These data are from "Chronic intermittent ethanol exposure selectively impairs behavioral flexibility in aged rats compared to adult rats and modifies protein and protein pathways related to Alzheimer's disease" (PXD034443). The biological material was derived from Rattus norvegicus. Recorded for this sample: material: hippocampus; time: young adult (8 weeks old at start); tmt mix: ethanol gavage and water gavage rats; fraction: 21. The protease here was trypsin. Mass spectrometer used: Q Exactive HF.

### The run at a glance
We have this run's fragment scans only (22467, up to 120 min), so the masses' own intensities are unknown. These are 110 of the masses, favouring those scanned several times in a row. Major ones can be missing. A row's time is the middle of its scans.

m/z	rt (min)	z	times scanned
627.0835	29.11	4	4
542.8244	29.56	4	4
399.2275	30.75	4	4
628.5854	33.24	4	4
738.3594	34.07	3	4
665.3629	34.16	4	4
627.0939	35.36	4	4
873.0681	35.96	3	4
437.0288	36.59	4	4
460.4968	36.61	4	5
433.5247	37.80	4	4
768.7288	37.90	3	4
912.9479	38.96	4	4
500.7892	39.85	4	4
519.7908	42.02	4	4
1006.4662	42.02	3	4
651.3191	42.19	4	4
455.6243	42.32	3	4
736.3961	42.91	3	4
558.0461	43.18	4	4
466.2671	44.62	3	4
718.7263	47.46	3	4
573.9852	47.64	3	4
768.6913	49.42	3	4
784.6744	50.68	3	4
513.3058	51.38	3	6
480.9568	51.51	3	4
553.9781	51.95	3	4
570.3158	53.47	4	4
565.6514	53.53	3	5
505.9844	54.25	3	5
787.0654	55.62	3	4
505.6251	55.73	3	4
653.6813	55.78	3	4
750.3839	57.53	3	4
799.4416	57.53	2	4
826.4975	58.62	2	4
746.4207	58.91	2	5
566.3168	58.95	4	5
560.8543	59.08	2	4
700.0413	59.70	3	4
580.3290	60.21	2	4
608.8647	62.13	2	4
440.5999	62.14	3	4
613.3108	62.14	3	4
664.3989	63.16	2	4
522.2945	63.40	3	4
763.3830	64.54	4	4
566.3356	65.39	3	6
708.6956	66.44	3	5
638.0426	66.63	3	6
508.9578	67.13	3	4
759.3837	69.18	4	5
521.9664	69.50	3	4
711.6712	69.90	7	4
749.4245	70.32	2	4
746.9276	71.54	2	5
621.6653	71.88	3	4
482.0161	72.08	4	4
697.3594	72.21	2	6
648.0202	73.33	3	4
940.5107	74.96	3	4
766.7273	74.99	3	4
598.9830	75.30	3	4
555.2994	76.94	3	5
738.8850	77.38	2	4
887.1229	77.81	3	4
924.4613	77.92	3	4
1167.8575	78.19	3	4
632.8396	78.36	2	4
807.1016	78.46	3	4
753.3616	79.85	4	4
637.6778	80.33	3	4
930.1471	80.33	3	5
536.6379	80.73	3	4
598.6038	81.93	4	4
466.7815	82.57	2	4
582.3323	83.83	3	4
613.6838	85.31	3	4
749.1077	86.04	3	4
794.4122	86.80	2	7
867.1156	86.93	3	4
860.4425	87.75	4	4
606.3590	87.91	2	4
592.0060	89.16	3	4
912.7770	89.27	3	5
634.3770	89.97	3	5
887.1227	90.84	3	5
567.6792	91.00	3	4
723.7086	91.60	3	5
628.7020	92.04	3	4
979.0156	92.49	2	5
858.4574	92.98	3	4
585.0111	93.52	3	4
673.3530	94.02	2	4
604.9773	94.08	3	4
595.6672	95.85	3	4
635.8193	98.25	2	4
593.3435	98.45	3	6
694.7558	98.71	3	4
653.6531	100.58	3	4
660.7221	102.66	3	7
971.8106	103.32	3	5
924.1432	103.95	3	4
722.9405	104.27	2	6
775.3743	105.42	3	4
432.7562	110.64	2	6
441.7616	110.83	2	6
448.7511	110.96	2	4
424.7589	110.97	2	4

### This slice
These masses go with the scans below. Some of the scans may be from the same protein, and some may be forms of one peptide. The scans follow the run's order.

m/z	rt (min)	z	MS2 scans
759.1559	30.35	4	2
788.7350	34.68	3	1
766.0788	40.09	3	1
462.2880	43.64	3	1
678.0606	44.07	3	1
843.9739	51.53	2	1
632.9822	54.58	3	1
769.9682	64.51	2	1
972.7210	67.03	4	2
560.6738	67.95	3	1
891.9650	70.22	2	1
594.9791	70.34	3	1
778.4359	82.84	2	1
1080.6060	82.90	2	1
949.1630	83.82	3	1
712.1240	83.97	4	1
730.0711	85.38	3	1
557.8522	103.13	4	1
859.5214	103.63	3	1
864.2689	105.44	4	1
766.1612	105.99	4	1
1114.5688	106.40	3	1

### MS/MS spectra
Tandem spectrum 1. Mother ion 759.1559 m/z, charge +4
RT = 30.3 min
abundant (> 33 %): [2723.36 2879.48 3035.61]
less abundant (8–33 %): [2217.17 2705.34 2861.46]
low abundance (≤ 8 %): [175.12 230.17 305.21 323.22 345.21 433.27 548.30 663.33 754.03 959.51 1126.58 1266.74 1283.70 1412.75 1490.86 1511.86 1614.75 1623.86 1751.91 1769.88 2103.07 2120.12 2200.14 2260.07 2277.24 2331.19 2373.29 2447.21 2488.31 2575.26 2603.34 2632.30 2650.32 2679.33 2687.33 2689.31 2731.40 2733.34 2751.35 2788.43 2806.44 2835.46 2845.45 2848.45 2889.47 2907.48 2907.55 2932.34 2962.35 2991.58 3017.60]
Peptide candidates:
* [TMTpro]-QDDLGK[TMTpro]GGNEESTK[TMTpro]TGNAGSR [90%]
Annotation:
ion	m/z
y1	175.12
tag ion	305.21
b1	433.27
b2	548.30
b3	663.33
b11	1751.91

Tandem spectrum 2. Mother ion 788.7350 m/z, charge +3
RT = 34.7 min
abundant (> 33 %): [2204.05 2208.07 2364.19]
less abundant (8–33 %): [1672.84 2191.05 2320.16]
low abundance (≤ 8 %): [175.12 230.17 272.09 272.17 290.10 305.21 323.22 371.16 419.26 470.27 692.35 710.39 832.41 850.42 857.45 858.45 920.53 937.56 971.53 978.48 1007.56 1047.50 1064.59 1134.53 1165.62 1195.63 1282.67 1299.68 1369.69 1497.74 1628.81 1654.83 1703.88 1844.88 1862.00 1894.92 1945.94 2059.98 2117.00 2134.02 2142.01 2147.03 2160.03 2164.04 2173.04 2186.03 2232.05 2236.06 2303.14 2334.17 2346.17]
Peptide candidates:
* [TMTpro]-NTGN[Deamidated]GTQSSMGSPLTRPTPR [98%]
Annotation:
ion	m/z
y1	175.12
y2	272.17
tag ion	305.21
b1	419.26
y4	470.27
b4	692.35
y6-NH3	710.39
b6-H2O	832.41
b6	850.42
y8-NH3	920.53
y8	937.56
b7	978.48
y9-NH3	1007.56
b8-H2O	1047.50
y10-NH3	1064.59
b9-H2O	1134.53
y11-NH3	1195.63
y12-NH3	1282.67
y12	1299.68
y13-NH3	1369.69
y14-NH3	1497.74
y16-H2O	1654.83
y16	1672.84
y18	1844.88
b16	1894.92
y19	1945.94
b19-NH3	2173.04
precursor	2364.19

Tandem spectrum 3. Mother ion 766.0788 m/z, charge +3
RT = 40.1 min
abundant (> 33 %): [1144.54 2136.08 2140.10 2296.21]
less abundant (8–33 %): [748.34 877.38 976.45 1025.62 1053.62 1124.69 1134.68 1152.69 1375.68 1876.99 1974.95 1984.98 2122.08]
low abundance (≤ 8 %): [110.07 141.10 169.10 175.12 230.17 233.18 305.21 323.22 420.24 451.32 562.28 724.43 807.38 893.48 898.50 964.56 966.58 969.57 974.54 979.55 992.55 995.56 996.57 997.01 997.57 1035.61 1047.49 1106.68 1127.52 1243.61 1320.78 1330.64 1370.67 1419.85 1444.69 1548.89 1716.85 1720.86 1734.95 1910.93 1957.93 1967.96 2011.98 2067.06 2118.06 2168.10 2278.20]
Peptide candidates:
* [TMTpro]-DK[TMTpro]NSVPAVEGEQAGMR [99%]
Annotation:
ion	m/z
int. PA-CO	141.10
int. PA	169.10
y1	175.12
tag ion	305.21
b1	420.24
y5	562.28
y7	748.34
y8	877.38
b3	966.58
y9	976.45
a4	1025.62
b4-H2O	1035.61
y10	1047.49
b4	1053.62
a5	1124.69
y11-NH3	1127.52
b5-H2O	1134.68
y11	1144.54
b5	1152.69
y12	1243.61
b7	1320.78
y13	1330.64
b8	1419.85
y14	1444.69
b9	1548.89
b11	1734.95
y15	1876.99
precursor	2296.21

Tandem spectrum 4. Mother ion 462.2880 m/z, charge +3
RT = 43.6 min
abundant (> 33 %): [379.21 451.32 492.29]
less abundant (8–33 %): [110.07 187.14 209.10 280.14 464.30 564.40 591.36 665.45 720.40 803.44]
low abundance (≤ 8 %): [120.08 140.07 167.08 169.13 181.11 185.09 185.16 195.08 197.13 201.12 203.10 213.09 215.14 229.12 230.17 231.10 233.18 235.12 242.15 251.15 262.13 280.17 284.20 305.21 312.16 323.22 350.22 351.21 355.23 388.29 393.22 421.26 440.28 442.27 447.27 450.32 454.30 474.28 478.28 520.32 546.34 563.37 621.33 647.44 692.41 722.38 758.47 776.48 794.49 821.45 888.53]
Peptide candidates:
* HAAVLVETIK[TMTpro] [99%]
Annotation:
ion	m/z
imm(H)	110.07
a2	181.11
int. TI-CO	187.14
int. TI-H2O	197.13
int. VE-CO	201.12
int. ET-CO	203.10
b2	209.10
int. ET-H2O	213.09
int. TI	215.14
int. VE	229.12
int. ET	231.10
int. AAV	242.15
b3-H2O	262.13
b3	280.14
int. AVL	284.20
tag ion	305.21
a4	351.21
int. AAVL	355.23
b4	379.21
y1	451.32
a5	464.30
b5-H2O	474.28
b5	492.29
a6	563.37
y2	564.40
b6	591.36
y3-H2O	647.44
y3	665.45
a7	692.41
b7	720.40
y4-H2O	776.48
y4	794.49
b8-H2O	803.44
b8	821.45

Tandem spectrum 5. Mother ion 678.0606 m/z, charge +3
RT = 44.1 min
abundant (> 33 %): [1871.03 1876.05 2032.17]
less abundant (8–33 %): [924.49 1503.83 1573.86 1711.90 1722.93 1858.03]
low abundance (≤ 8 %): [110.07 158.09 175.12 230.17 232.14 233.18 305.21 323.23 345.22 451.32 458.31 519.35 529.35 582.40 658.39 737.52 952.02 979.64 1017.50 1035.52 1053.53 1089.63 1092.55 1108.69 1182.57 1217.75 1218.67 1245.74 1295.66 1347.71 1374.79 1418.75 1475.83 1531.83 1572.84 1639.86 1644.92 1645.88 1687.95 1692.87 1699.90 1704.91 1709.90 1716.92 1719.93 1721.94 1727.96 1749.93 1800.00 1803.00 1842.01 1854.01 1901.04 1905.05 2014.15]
Peptide candidates:
* [TMTpro]-K[TMTpro]LEEHEEALLGR [99%]
Annotation:
ion	m/z
imm(H)	110.07
y1-NH3	158.09
y1	175.12
y2	232.14
tag ion	305.21
y3	345.22
y4	458.31
y5	529.35
y6	658.39
b1	737.52
y8	924.49
b3	979.64
y9-H2O	1035.52
y9	1053.53
b4	1108.69
y10	1182.57
a5	1217.75
b5	1245.74
y11	1295.66
b6	1374.79
a7	1475.83
b7	1503.83
b9	1687.95
precursor	2032.17

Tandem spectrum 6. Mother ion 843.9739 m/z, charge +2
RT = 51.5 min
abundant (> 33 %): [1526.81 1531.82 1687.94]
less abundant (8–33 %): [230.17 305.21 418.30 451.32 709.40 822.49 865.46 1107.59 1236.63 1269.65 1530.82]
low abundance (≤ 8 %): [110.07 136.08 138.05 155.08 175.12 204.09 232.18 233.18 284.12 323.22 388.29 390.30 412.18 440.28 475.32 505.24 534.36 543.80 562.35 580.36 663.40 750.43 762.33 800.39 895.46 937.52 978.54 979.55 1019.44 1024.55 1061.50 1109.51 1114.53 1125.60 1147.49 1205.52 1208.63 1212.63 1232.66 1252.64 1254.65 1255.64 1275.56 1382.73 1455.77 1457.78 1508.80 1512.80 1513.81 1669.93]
Peptide candidates:
* [TMTpro]-LGSTSDIEEK[TMTpro] [99%]
Annotation:
ion	m/z
tag ion	305.21
a1	390.30
b1	418.30
y1	451.32
b2	475.32
a3	534.36
b3	562.35
y2	580.36
b4	663.40
y3	709.40
b5	750.43
y4	822.49
b6	865.46
y5	937.52
b7	978.54
y6	1024.55
b8	1107.59
y7	1125.60
a9	1208.63
y8	1212.63
b9	1236.63
y9	1269.65

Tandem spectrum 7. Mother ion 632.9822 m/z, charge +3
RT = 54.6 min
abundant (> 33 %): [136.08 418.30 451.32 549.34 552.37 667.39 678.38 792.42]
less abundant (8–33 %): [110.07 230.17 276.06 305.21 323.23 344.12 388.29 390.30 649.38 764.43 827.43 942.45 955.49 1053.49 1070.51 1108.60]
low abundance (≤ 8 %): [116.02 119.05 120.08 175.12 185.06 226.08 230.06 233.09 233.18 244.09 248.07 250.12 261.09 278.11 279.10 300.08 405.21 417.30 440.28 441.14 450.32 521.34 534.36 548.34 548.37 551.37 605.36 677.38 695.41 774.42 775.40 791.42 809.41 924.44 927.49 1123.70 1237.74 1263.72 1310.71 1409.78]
Peptide candidates:
* [TMTpro]-IMENYDC[Carbamidomethyl]DTK[TMTpro] [99%]
Annotation:
ion	m/z
imm(Y)	136.08
int. EN-H2O	226.08
int. EN	244.09
int. DC[Carbamidomethyl]-CO	248.07
int. NY-CO	250.12
int. ME	261.09
int. DC[Carbamidomethyl]	276.06
int. NY	278.11
int. YD	279.10
tag ion	305.21
a1	390.30
y4-H2O 2+	405.21
b1	418.30
y1	451.32
a2	521.34
y2-H2O	534.36
b2	549.34
y2	552.37
y3-H2O	649.38
y3	667.39
b3	678.38
a4	764.43
b4-H2O	774.42
b4-NH3	775.40
b4	792.42
y4-H2O	809.41
y4	827.43
y5-H2O	924.44
a5	927.49
y5	942.45
b5	955.49
b6-NH3	1053.49
b6	1070.51

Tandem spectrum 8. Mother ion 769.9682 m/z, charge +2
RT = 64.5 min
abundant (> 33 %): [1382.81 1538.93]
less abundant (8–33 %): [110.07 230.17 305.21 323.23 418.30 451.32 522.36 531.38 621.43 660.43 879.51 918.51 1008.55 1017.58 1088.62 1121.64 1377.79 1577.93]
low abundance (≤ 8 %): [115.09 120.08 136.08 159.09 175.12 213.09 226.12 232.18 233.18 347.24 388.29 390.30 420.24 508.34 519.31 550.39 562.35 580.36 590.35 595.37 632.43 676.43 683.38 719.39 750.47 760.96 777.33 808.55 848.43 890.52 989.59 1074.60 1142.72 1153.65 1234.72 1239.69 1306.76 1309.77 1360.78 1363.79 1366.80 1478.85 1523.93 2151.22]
Peptide candidates:
* [TMTpro]-LLEEEVAK[TMTpro] [99%]
Annotation:
ion	m/z
tag ion	305.21
a1	390.30
b1	418.30
y1	451.32
y2	522.36
b2	531.38
y3	621.43
a3	632.43
b3	660.43
y4	750.47
precursor-H2O 2+	760.96
y5	879.51
a5	890.52
b5	918.51
a6	989.59
y6	1008.55
b6	1017.58
b7	1088.62
y7	1121.64
precursor	1538.93

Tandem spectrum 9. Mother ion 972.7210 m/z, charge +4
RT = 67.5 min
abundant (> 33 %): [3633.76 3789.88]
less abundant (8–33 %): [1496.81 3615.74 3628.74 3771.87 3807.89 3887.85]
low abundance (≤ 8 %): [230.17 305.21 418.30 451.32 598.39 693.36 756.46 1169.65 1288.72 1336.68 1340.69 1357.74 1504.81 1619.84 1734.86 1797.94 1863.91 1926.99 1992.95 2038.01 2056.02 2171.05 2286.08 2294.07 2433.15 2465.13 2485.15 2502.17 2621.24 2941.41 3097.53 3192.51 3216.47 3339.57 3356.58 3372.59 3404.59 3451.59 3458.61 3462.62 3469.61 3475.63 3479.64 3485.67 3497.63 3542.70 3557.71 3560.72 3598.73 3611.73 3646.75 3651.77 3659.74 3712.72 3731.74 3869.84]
Peptide candidates:
* [TMTpro]-IC[Carbamidomethyl]DYK[TMTpro]S[Phospho]FDDEESVDGNRPSSAASAFK[TMTpro] [99%]
Annotation:
ion	m/z
tag ion	305.21
b1	418.30
y1	451.32
y2	598.39
b3	693.36
y4	756.46
y9	1169.65
b5	1288.72
b6-H3PO4	1357.74
y12	1496.81
b7-H3PO4	1504.81
b8-H3PO4	1619.84
b9-H3PO4	1734.86
y15	1797.94
b10-H3PO4	1863.91
y16	1926.99
b11-H3PO4	1992.95
y17-H2O	2038.01
y17	2056.02
y18	2171.05
y19	2286.08
b14-H3PO4	2294.07
y20	2433.15
b16-H3PO4	2465.13
y21-H3PO4	2502.17
b17-H3PO4	2621.24
y23-H3PO4	3097.53
b24-H3PO4	3192.51
b25-H3PO4	3339.57
y25-H3PO4	3372.59
precursor	3887.85

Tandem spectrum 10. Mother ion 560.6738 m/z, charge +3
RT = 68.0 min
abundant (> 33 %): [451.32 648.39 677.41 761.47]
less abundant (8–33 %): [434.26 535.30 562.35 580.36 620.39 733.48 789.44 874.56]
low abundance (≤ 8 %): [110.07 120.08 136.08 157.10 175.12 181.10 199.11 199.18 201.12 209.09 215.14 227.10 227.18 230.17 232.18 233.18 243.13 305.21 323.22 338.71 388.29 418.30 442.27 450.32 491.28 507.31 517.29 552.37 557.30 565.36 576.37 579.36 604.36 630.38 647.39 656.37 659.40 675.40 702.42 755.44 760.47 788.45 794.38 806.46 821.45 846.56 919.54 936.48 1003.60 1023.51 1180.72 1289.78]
Peptide candidates:
* [TMTpro]-ETLIIEPEK[TMTpro] [99%]
Annotation:
ion	m/z
int. EP-CO	199.11
int. LI-CO	199.18
int. EP-H2O	209.09
int. TL	215.14
int. EP	227.10
int. LI	227.18
int. IE	243.13
tag ion	305.21
b1	434.26
y1	451.32
a2	507.31
b2-H2O	517.29
b2	535.30
y2-H2O	562.35
y2	580.36
a3	620.39
b3-H2O	630.38
b3	648.39
y3-H2O	659.40
y3	677.41
a4	733.48
b4	761.47
y4-H2O	788.45
y4	806.46
a5	846.56
b5	874.56
y5	919.54
b6	1003.60

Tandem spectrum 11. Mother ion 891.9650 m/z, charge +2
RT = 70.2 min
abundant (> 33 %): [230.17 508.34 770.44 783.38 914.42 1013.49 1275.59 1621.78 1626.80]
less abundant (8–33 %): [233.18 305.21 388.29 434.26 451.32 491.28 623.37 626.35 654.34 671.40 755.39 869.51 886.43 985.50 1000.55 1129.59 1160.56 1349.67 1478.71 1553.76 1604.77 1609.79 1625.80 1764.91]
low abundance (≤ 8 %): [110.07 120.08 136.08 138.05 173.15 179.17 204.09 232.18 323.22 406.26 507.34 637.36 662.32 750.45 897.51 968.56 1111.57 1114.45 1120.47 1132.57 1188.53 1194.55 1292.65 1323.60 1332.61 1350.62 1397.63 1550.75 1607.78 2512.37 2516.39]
Peptide candidates:
* [TMTpro]-EGYEMVFDGK[TMTpro] [99%]
Annotation:
ion	m/z
imm(F)	120.08
imm(Y)	136.08
tag ion	305.21
a1	406.26
b1	434.26
y1	451.32
b2	491.28
y2	508.34
y3	623.37
a3	626.35
b3	654.34
a4	755.39
y4	770.44
b4	783.38
y5	869.51
a5	886.43
b5	914.42
a6	985.50
y6	1000.55
b6	1013.49
y7-H2O	1111.57
y7	1129.59
a7	1132.57
b7	1160.56
b8	1275.59
y8	1292.65
b9	1332.61
y9	1349.67

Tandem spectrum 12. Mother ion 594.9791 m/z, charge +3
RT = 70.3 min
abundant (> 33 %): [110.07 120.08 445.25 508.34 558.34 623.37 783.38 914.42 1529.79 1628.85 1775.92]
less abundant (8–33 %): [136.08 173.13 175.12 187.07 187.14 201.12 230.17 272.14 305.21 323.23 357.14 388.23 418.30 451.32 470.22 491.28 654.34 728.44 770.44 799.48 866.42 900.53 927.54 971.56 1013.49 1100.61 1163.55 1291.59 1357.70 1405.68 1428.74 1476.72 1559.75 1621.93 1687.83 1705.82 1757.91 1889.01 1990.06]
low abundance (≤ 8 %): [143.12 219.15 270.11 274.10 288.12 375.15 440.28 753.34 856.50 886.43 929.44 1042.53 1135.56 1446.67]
The same neutral mass as scan 11, in a different charge state and at about the same time. The peaks in common include scan 11's b3, b4, b5, b6, y1, y2, y3 and y4.
Peptide candidates:
* [TMTpro]-EGYEMVFDGK[TMTpro] [99%]
Annotation:
ion	m/z
imm(F)	120.08
imm(Y)	136.08
tag ion	305.21
y1	451.32
b2	491.28
y2	508.34
y3	623.37
b3	654.34
y4	770.44
b4	783.38
a5	886.43
b5	914.42
b6	1013.49

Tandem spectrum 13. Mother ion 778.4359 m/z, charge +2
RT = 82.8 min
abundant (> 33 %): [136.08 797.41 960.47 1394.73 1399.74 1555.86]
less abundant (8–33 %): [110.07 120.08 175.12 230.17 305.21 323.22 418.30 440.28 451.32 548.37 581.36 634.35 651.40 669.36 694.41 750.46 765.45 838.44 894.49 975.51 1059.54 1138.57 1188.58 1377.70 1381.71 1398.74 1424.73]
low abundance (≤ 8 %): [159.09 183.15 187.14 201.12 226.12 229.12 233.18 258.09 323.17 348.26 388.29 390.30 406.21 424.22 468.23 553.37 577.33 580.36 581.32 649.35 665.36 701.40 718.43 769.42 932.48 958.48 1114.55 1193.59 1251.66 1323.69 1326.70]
Peptide candidates:
* [TMTpro]-LYPC[Carbamidomethyl]PLFSVR [90%]
Annotation:
ion	m/z
imm(F)	120.08
imm(Y)	136.08
y1	175.12
tag ion	305.21
a1	390.30
b1	418.30
int. PC[Carbamidomethyl]PL	468.23
a2	553.37
b2	581.36
y6-NH3	701.40
y6	718.43
b4	838.44
y8-NH3	958.48
y8	975.51
y9	1138.57
precursor	1555.86

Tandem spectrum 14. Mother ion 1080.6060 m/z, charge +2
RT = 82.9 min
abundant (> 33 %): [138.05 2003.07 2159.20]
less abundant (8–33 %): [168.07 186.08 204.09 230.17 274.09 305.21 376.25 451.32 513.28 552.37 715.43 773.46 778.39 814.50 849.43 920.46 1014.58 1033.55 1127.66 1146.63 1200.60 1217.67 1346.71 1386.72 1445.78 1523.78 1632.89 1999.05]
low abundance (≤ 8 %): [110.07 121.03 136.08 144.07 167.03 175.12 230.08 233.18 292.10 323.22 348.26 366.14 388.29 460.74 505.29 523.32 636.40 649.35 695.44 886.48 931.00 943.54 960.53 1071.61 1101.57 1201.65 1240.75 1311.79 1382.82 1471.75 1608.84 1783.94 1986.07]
Peptide candidates:
* [TMTpro]-AEGSEAALLAEVYTK[TMTpro] [99%]
Annotation:
ion	m/z
imm(Y)	136.08
tag ion	305.21
a1	348.26
b1	376.25
y1	451.32
b2	505.29
y2	552.37
b4	649.35
y3	715.43
b5	778.39
y4	814.50
b6	849.43
b7	920.46
y5	943.54
y6	1014.58
b8	1033.55
y7	1127.66
b9	1146.63
b10	1217.67
y8	1240.75
y9	1311.79
b11	1346.71
y10	1382.82
b12	1445.78
b13	1608.84

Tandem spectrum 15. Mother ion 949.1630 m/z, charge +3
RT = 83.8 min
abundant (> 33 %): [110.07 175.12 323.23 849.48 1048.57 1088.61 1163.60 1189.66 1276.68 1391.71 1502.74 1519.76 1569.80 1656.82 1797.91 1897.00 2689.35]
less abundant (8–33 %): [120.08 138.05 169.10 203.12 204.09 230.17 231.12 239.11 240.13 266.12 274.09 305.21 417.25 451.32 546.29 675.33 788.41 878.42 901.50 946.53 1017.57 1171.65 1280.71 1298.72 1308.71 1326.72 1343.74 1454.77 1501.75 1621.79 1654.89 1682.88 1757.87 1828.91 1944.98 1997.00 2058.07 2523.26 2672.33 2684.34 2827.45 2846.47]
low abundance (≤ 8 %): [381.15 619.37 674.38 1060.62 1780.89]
Peptide candidates:
* [TMTpro]-MVISNPAATHQDIDFLIEEIER [99%]
Annotation:
ion	m/z
imm(H)	110.07
imm(F)	120.08
int. PA	169.10
y1	175.12
int. TH	239.11
int. PAA	240.13
int. HQ	266.12
tag ion	305.21
int. HQD	381.15
y3	417.25
y4	546.29
y5	675.33
y6	788.41
b5	849.48
y7	901.50
b6	946.53
b7	1017.57
y8	1048.57
a8	1060.62
b8	1088.61
y9	1163.60
b9-H2O	1171.65
b9	1189.66
y10	1276.68
a10	1298.72
b10-H2O	1308.71
b10	1326.72
y11	1391.71
b11	1454.77
y12-H2O	1501.75
y12-NH3	1502.74
y12	1519.76
b12	1569.80
a13	1654.89
y13	1656.82
b13	1682.88
y14	1757.87
b14-NH3	1780.89
b14	1797.91
y15	1828.91
b15	1944.98
y17	1997.00
b16	2058.07

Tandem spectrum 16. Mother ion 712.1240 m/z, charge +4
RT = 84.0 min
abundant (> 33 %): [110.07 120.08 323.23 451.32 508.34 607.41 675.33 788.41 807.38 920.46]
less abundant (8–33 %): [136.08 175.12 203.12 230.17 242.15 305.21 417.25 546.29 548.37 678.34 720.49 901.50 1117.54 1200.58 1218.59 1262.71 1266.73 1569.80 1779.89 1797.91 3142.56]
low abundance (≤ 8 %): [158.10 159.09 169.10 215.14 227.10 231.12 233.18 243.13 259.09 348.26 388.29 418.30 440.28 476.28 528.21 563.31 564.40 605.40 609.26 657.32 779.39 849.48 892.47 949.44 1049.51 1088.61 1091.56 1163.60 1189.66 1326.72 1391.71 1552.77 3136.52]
Same neutral mass as scan 15, in a different charge state and at about the same time. The peaks in common include scan 15's y1, y3, y4, y5, y6, y7, y9 and y11.
Peptide candidates:
* [TMTpro]-MVISNPAATHQDIDFLIEEIER [99%]
Annotation:
ion	m/z
imm(H)	110.07
imm(F)	120.08
y1	175.12
tag ion	305.21
y3	417.25
y4	546.29
y5-H2O	657.32
y5	675.33
y6	788.41
b5	849.48
y7	901.50
b8	1088.61
y9	1163.60
b9	1189.66
b10	1326.72
y11	1391.71
b12-NH3	1552.77
b12	1569.80
b14	1797.91

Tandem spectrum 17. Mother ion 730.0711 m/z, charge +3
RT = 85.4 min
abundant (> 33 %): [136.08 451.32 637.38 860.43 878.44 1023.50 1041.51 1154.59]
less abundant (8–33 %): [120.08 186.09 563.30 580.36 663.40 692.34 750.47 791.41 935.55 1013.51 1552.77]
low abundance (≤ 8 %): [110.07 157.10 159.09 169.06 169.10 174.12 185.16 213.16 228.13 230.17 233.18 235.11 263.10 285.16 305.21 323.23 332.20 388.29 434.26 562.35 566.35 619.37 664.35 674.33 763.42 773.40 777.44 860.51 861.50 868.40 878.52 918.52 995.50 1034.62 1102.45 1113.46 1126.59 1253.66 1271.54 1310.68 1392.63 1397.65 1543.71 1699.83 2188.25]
Peptide candidates:
* [TMTpro]-EEEVSYLVGQLGEK[TMTpro] [99%]
Annotation:
ion	m/z
imm(Y)	136.08
int. VG	157.10
int. LV-CO	185.16
int. GQ	186.09
int. LV	213.16
int. VGQ	285.16
tag ion	305.21
b1	434.26
y1	451.32
y2-H2O	562.35
b2	563.30
y2	580.36
y3-H2O	619.37
y3	637.38
a3	664.35
b3-H2O	674.33
b3	692.34
y4	750.47
a4	763.42
b4-H2O	773.40
b4	791.41
b5-H2O	860.43
y5-H2O	860.51
y5-NH3	861.50
b5	878.44
y5	878.52
y6-NH3	918.52
y6	935.55
a6	1013.51
b6-H2O	1023.50
y7	1034.62
b6	1041.51
a7	1126.59
b7	1154.59
b8	1253.66
b9	1310.68

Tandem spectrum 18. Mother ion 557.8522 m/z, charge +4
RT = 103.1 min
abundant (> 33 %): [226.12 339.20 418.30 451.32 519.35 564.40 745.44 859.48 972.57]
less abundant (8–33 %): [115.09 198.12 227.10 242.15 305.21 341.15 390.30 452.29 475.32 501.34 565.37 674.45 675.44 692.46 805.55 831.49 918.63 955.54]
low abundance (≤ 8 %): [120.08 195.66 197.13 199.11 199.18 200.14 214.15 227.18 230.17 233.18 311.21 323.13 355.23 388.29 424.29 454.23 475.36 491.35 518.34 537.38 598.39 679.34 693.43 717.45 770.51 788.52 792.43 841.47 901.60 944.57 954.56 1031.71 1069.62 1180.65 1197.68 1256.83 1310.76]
Peptide candidates:
* [TMTpro]-ITPENLPQILLQLK[TMTpro] [99%]
Annotation:
ion	m/z
int. PQ-CO	198.12
int. TP	199.11
int. IL-CO	199.18
int. QI-CO	214.15
int. PQ	226.12
int. PE	227.10
int. IL	227.18
int. QI	242.15
tag ion	305.21
int. PEN-H2O	323.13
int. LPQ	339.20
int. PEN	341.15
int. QIL	355.23
a1	390.30
b1	418.30
y1	451.32
int. LPQI	452.29
int. PENL	454.23
a2	491.35
b2-H2O	501.34
b2	519.35
y2	564.40
int. PQILL	565.37
b3-H2O	598.39
y3-H2O	674.45
y3-NH3	675.44
int. PENLPQ	679.34
y3	692.46
int. PQILLQ	693.43
a4	717.45
b4	745.44
y4-NH3	788.52
y4	805.55
a5	831.49
b5-H2O	841.47
b5	859.48
y5-NH3	901.60
y5	918.63
a6	944.57
b6-H2O	954.56
b6-NH3	955.54
b6	972.57
y6	1031.71
b7	1069.62
b8-NH3	1180.65
b8	1197.68
y8	1256.83
b9	1310.76

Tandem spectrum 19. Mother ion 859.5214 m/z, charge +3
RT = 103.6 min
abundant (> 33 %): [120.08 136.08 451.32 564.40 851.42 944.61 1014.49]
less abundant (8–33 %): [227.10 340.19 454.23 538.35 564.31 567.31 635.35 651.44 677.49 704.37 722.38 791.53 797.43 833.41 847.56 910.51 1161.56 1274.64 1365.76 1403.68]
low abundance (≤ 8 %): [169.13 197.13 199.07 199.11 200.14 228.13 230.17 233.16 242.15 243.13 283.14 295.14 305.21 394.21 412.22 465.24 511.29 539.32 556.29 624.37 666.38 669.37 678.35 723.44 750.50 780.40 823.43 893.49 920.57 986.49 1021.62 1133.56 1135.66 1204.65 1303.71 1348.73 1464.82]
Peptide candidates:
* LQWQLQIPGGTVVLVPPVLSK[TMTpro] [99%]
Annotation:
ion	m/z
b2	242.15
tag ion	305.21
int. PGGTV	412.22
y1	451.32
int. PGGTVV	511.29
y2	538.35
b4	556.29
y3	651.44
b5	669.37
y4	750.50
b6-NH3	780.40
b6	797.43
y5	847.56
b7-NH3	893.49
b7	910.51
y6	944.61
b11-H2O	1204.65
b12-H2O	1303.71

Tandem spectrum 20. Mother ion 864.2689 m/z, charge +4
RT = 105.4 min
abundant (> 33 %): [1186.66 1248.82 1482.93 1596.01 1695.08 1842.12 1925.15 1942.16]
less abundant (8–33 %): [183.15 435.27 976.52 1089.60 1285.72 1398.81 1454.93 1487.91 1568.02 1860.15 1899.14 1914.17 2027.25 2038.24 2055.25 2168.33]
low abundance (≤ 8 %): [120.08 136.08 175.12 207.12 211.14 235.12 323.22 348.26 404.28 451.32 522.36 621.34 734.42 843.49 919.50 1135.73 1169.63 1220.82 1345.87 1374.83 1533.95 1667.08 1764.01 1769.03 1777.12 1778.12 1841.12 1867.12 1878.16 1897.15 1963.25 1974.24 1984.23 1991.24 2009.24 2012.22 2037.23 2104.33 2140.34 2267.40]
Peptide candidates: no reliable match

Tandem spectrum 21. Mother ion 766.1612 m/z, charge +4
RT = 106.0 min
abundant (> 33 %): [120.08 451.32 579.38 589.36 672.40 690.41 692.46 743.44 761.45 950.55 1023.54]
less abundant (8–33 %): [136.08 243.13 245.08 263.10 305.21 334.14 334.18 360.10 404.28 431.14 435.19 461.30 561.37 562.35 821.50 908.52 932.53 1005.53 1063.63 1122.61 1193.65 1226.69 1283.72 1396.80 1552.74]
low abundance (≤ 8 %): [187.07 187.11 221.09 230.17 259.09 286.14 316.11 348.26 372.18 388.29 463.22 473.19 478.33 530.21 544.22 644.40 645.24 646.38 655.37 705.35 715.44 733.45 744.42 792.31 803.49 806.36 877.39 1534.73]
Peptide candidates:
* [TMTpro]-VGQTAFDVADEDILGYLEELQK[TMTpro] [99%]
Annotation:
ion	m/z
imm(F)	120.08
imm(Y)	136.08
int. AD	187.07
int. GY	221.09
int. LE	243.13
int. DE	245.08
int. EE	259.09
int. FD	263.10
int. DVA	286.14
tag ion	305.21
int. ADE	316.11
int. AFD	334.14
int. LGY	334.18
int. DED	360.10
int. LEE	372.18
b1	404.28
int. ADED	431.14
int. TAFD	435.19
y1	451.32
b2	461.30
int. GYLE	463.22
int. DEDI	473.19
a3	561.37
y2-NH3	562.35
y2	579.38
b3	589.36
b4-H2O	672.40
b4	690.41
y3	692.46
a5	733.45
b5-H2O	743.44
b5-NH3	744.42
b5	761.45
y4-H2O	803.49
y4	821.50
b6	908.52
y5-H2O	932.53
y5	950.55
b7-H2O	1005.53
b7	1023.54
y6	1063.63
b8	1122.61
b9	1193.65
y7	1226.69
y8	1283.72
y9	1396.80
b12-H2O	1534.73
b12	1552.74

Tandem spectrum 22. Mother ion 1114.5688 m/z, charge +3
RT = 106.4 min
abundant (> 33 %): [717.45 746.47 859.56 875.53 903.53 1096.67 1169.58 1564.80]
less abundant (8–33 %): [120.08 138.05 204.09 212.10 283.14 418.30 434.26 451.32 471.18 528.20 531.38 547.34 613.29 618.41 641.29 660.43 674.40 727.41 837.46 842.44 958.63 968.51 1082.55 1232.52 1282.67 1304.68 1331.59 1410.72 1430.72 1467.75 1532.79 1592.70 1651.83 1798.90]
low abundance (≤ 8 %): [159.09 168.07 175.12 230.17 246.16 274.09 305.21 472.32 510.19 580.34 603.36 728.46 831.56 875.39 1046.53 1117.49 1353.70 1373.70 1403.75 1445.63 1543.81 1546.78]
Peptide candidates:
* [TMTpro]-EIIGWPGGSGDGIFSPGGAISNMYAMLIAR [99%]
Annotation:
ion	m/z
imm(F)	120.08
imm(W)	159.09
y1	175.12
int. PGG	212.10
y2	246.16
int. PGGA	283.14
tag ion	305.21
b1	434.26
int. PGGSGD	471.18
y4	472.32
b2	547.34
y5	603.36
b3	660.43
y6	674.40
b4	717.45
y7	837.46
a5	875.53
b5	903.53
y8	968.51
y9	1082.55
y10	1169.58
y11	1282.67
y12	1353.70
b11	1373.70
y13	1410.72
b12	1430.72
y14	1467.75
b13	1543.81
y15-H2O	1546.78
y15	1564.80
y16	1651.83
y17	1798.90

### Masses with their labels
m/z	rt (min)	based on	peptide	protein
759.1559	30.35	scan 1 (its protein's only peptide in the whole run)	[TMTpro]-QDDLGK[TMTpro]GGNEESTK[TMTpro]TGNAGSR	Sod1 (rests on one peptide)
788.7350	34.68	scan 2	[TMTpro]-NTGN[Deamidated]GTQSSMGSPLTRPTPR	Clasp2
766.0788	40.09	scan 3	[TMTpro]-DK[TMTpro]NSVPAVEGEQAGMR	Golgb1
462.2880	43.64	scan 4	HAAVLVETIK[TMTpro]	Clasp2
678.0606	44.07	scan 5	[TMTpro]-K[TMTpro]LEEHEEALLGR	Golgb1
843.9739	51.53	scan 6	[TMTpro]-LGSTSDIEEK[TMTpro]	Ppp1r12a
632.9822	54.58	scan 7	[TMTpro]-IMENYDC[Carbamidomethyl]DTK[TMTpro]	Abcf3
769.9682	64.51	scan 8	[TMTpro]-LLEEEVAK[TMTpro]	Golgb1
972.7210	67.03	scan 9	[TMTpro]-IC[Carbamidomethyl]DYK[TMTpro]S[Phospho]FDDEESVDGNRPSSAASAFK[TMTpro]	Clasp2
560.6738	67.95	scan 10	[TMTpro]-ETLIIEPEK[TMTpro]	Ppp1r12a
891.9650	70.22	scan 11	[TMTpro]-EGYEMVFDGK[TMTpro]	Gad2
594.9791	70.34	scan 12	[TMTpro]-EGYEMVFDGK[TMTpro]	Gad2
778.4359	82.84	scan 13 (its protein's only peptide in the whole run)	[TMTpro]-LYPC[Carbamidomethyl]PLFSVR	Zfyve9 (rests on one peptide)
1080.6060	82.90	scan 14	[TMTpro]-AEGSEAALLAEVYTK[TMTpro]	Abcf3
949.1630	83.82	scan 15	[TMTpro]-MVISNPAATHQDIDFLIEEIER	Gad2
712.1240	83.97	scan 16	[TMTpro]-MVISNPAATHQDIDFLIEEIER	Gad2
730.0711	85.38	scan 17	[TMTpro]-EEEVSYLVGQLGEK[TMTpro]	Golgb1
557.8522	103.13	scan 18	[TMTpro]-ITPENLPQILLQLK[TMTpro]	Matr3
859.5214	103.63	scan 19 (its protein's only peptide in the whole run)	LQWQLQIPGGTVVLVPPVLSK[TMTpro]	Islr2 (rests on one peptide)
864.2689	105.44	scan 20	unlabelled	-
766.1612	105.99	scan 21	[TMTpro]-VGQTAFDVADEDILGYLEELQK[TMTpro]	Ppp1r12a
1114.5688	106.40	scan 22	[TMTpro]-EIIGWPGGSGDGIFSPGGAISNMYAMLIAR	Gad2

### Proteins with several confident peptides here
- Scans 2, 4 and 9: 3 peptides of CLIP-associating protein 2 (Clasp2, Q99JD4). These scans cover residues 9-34, 257-266 and 873-892 of its 1286 residues.
- Scans 3, 5, 8 and 17: 4 peptides of Rat GCP360 (Golgb1, Q63714). These scans cover residues 225-236, 579-594, 1342-1355 and 1822-1829 of its 3187 residues.
- Scans 6, 10 and 21: 3 peptides of Protein phosphatase 1 regulatory subunit 12A (Ppp1r12a, Q10728). These scans cover residues 264-285, 321-329 and 505-514 of its 1032 residues.
- Scans 7 and 14: 2 peptides of ATP-binding cassette sub-family F member 3 (Abcf3, Q66H39). These scans cover residues 96-105 and 280-294 of its 709 residues.
- Scans 11, 12, 15, 16 and 22: 3 peptides of Glutamate decarboxylase 2 (Gad2, Q05683). These scans cover residues 226-255, 489-498 and 559-580 of its 585 residues.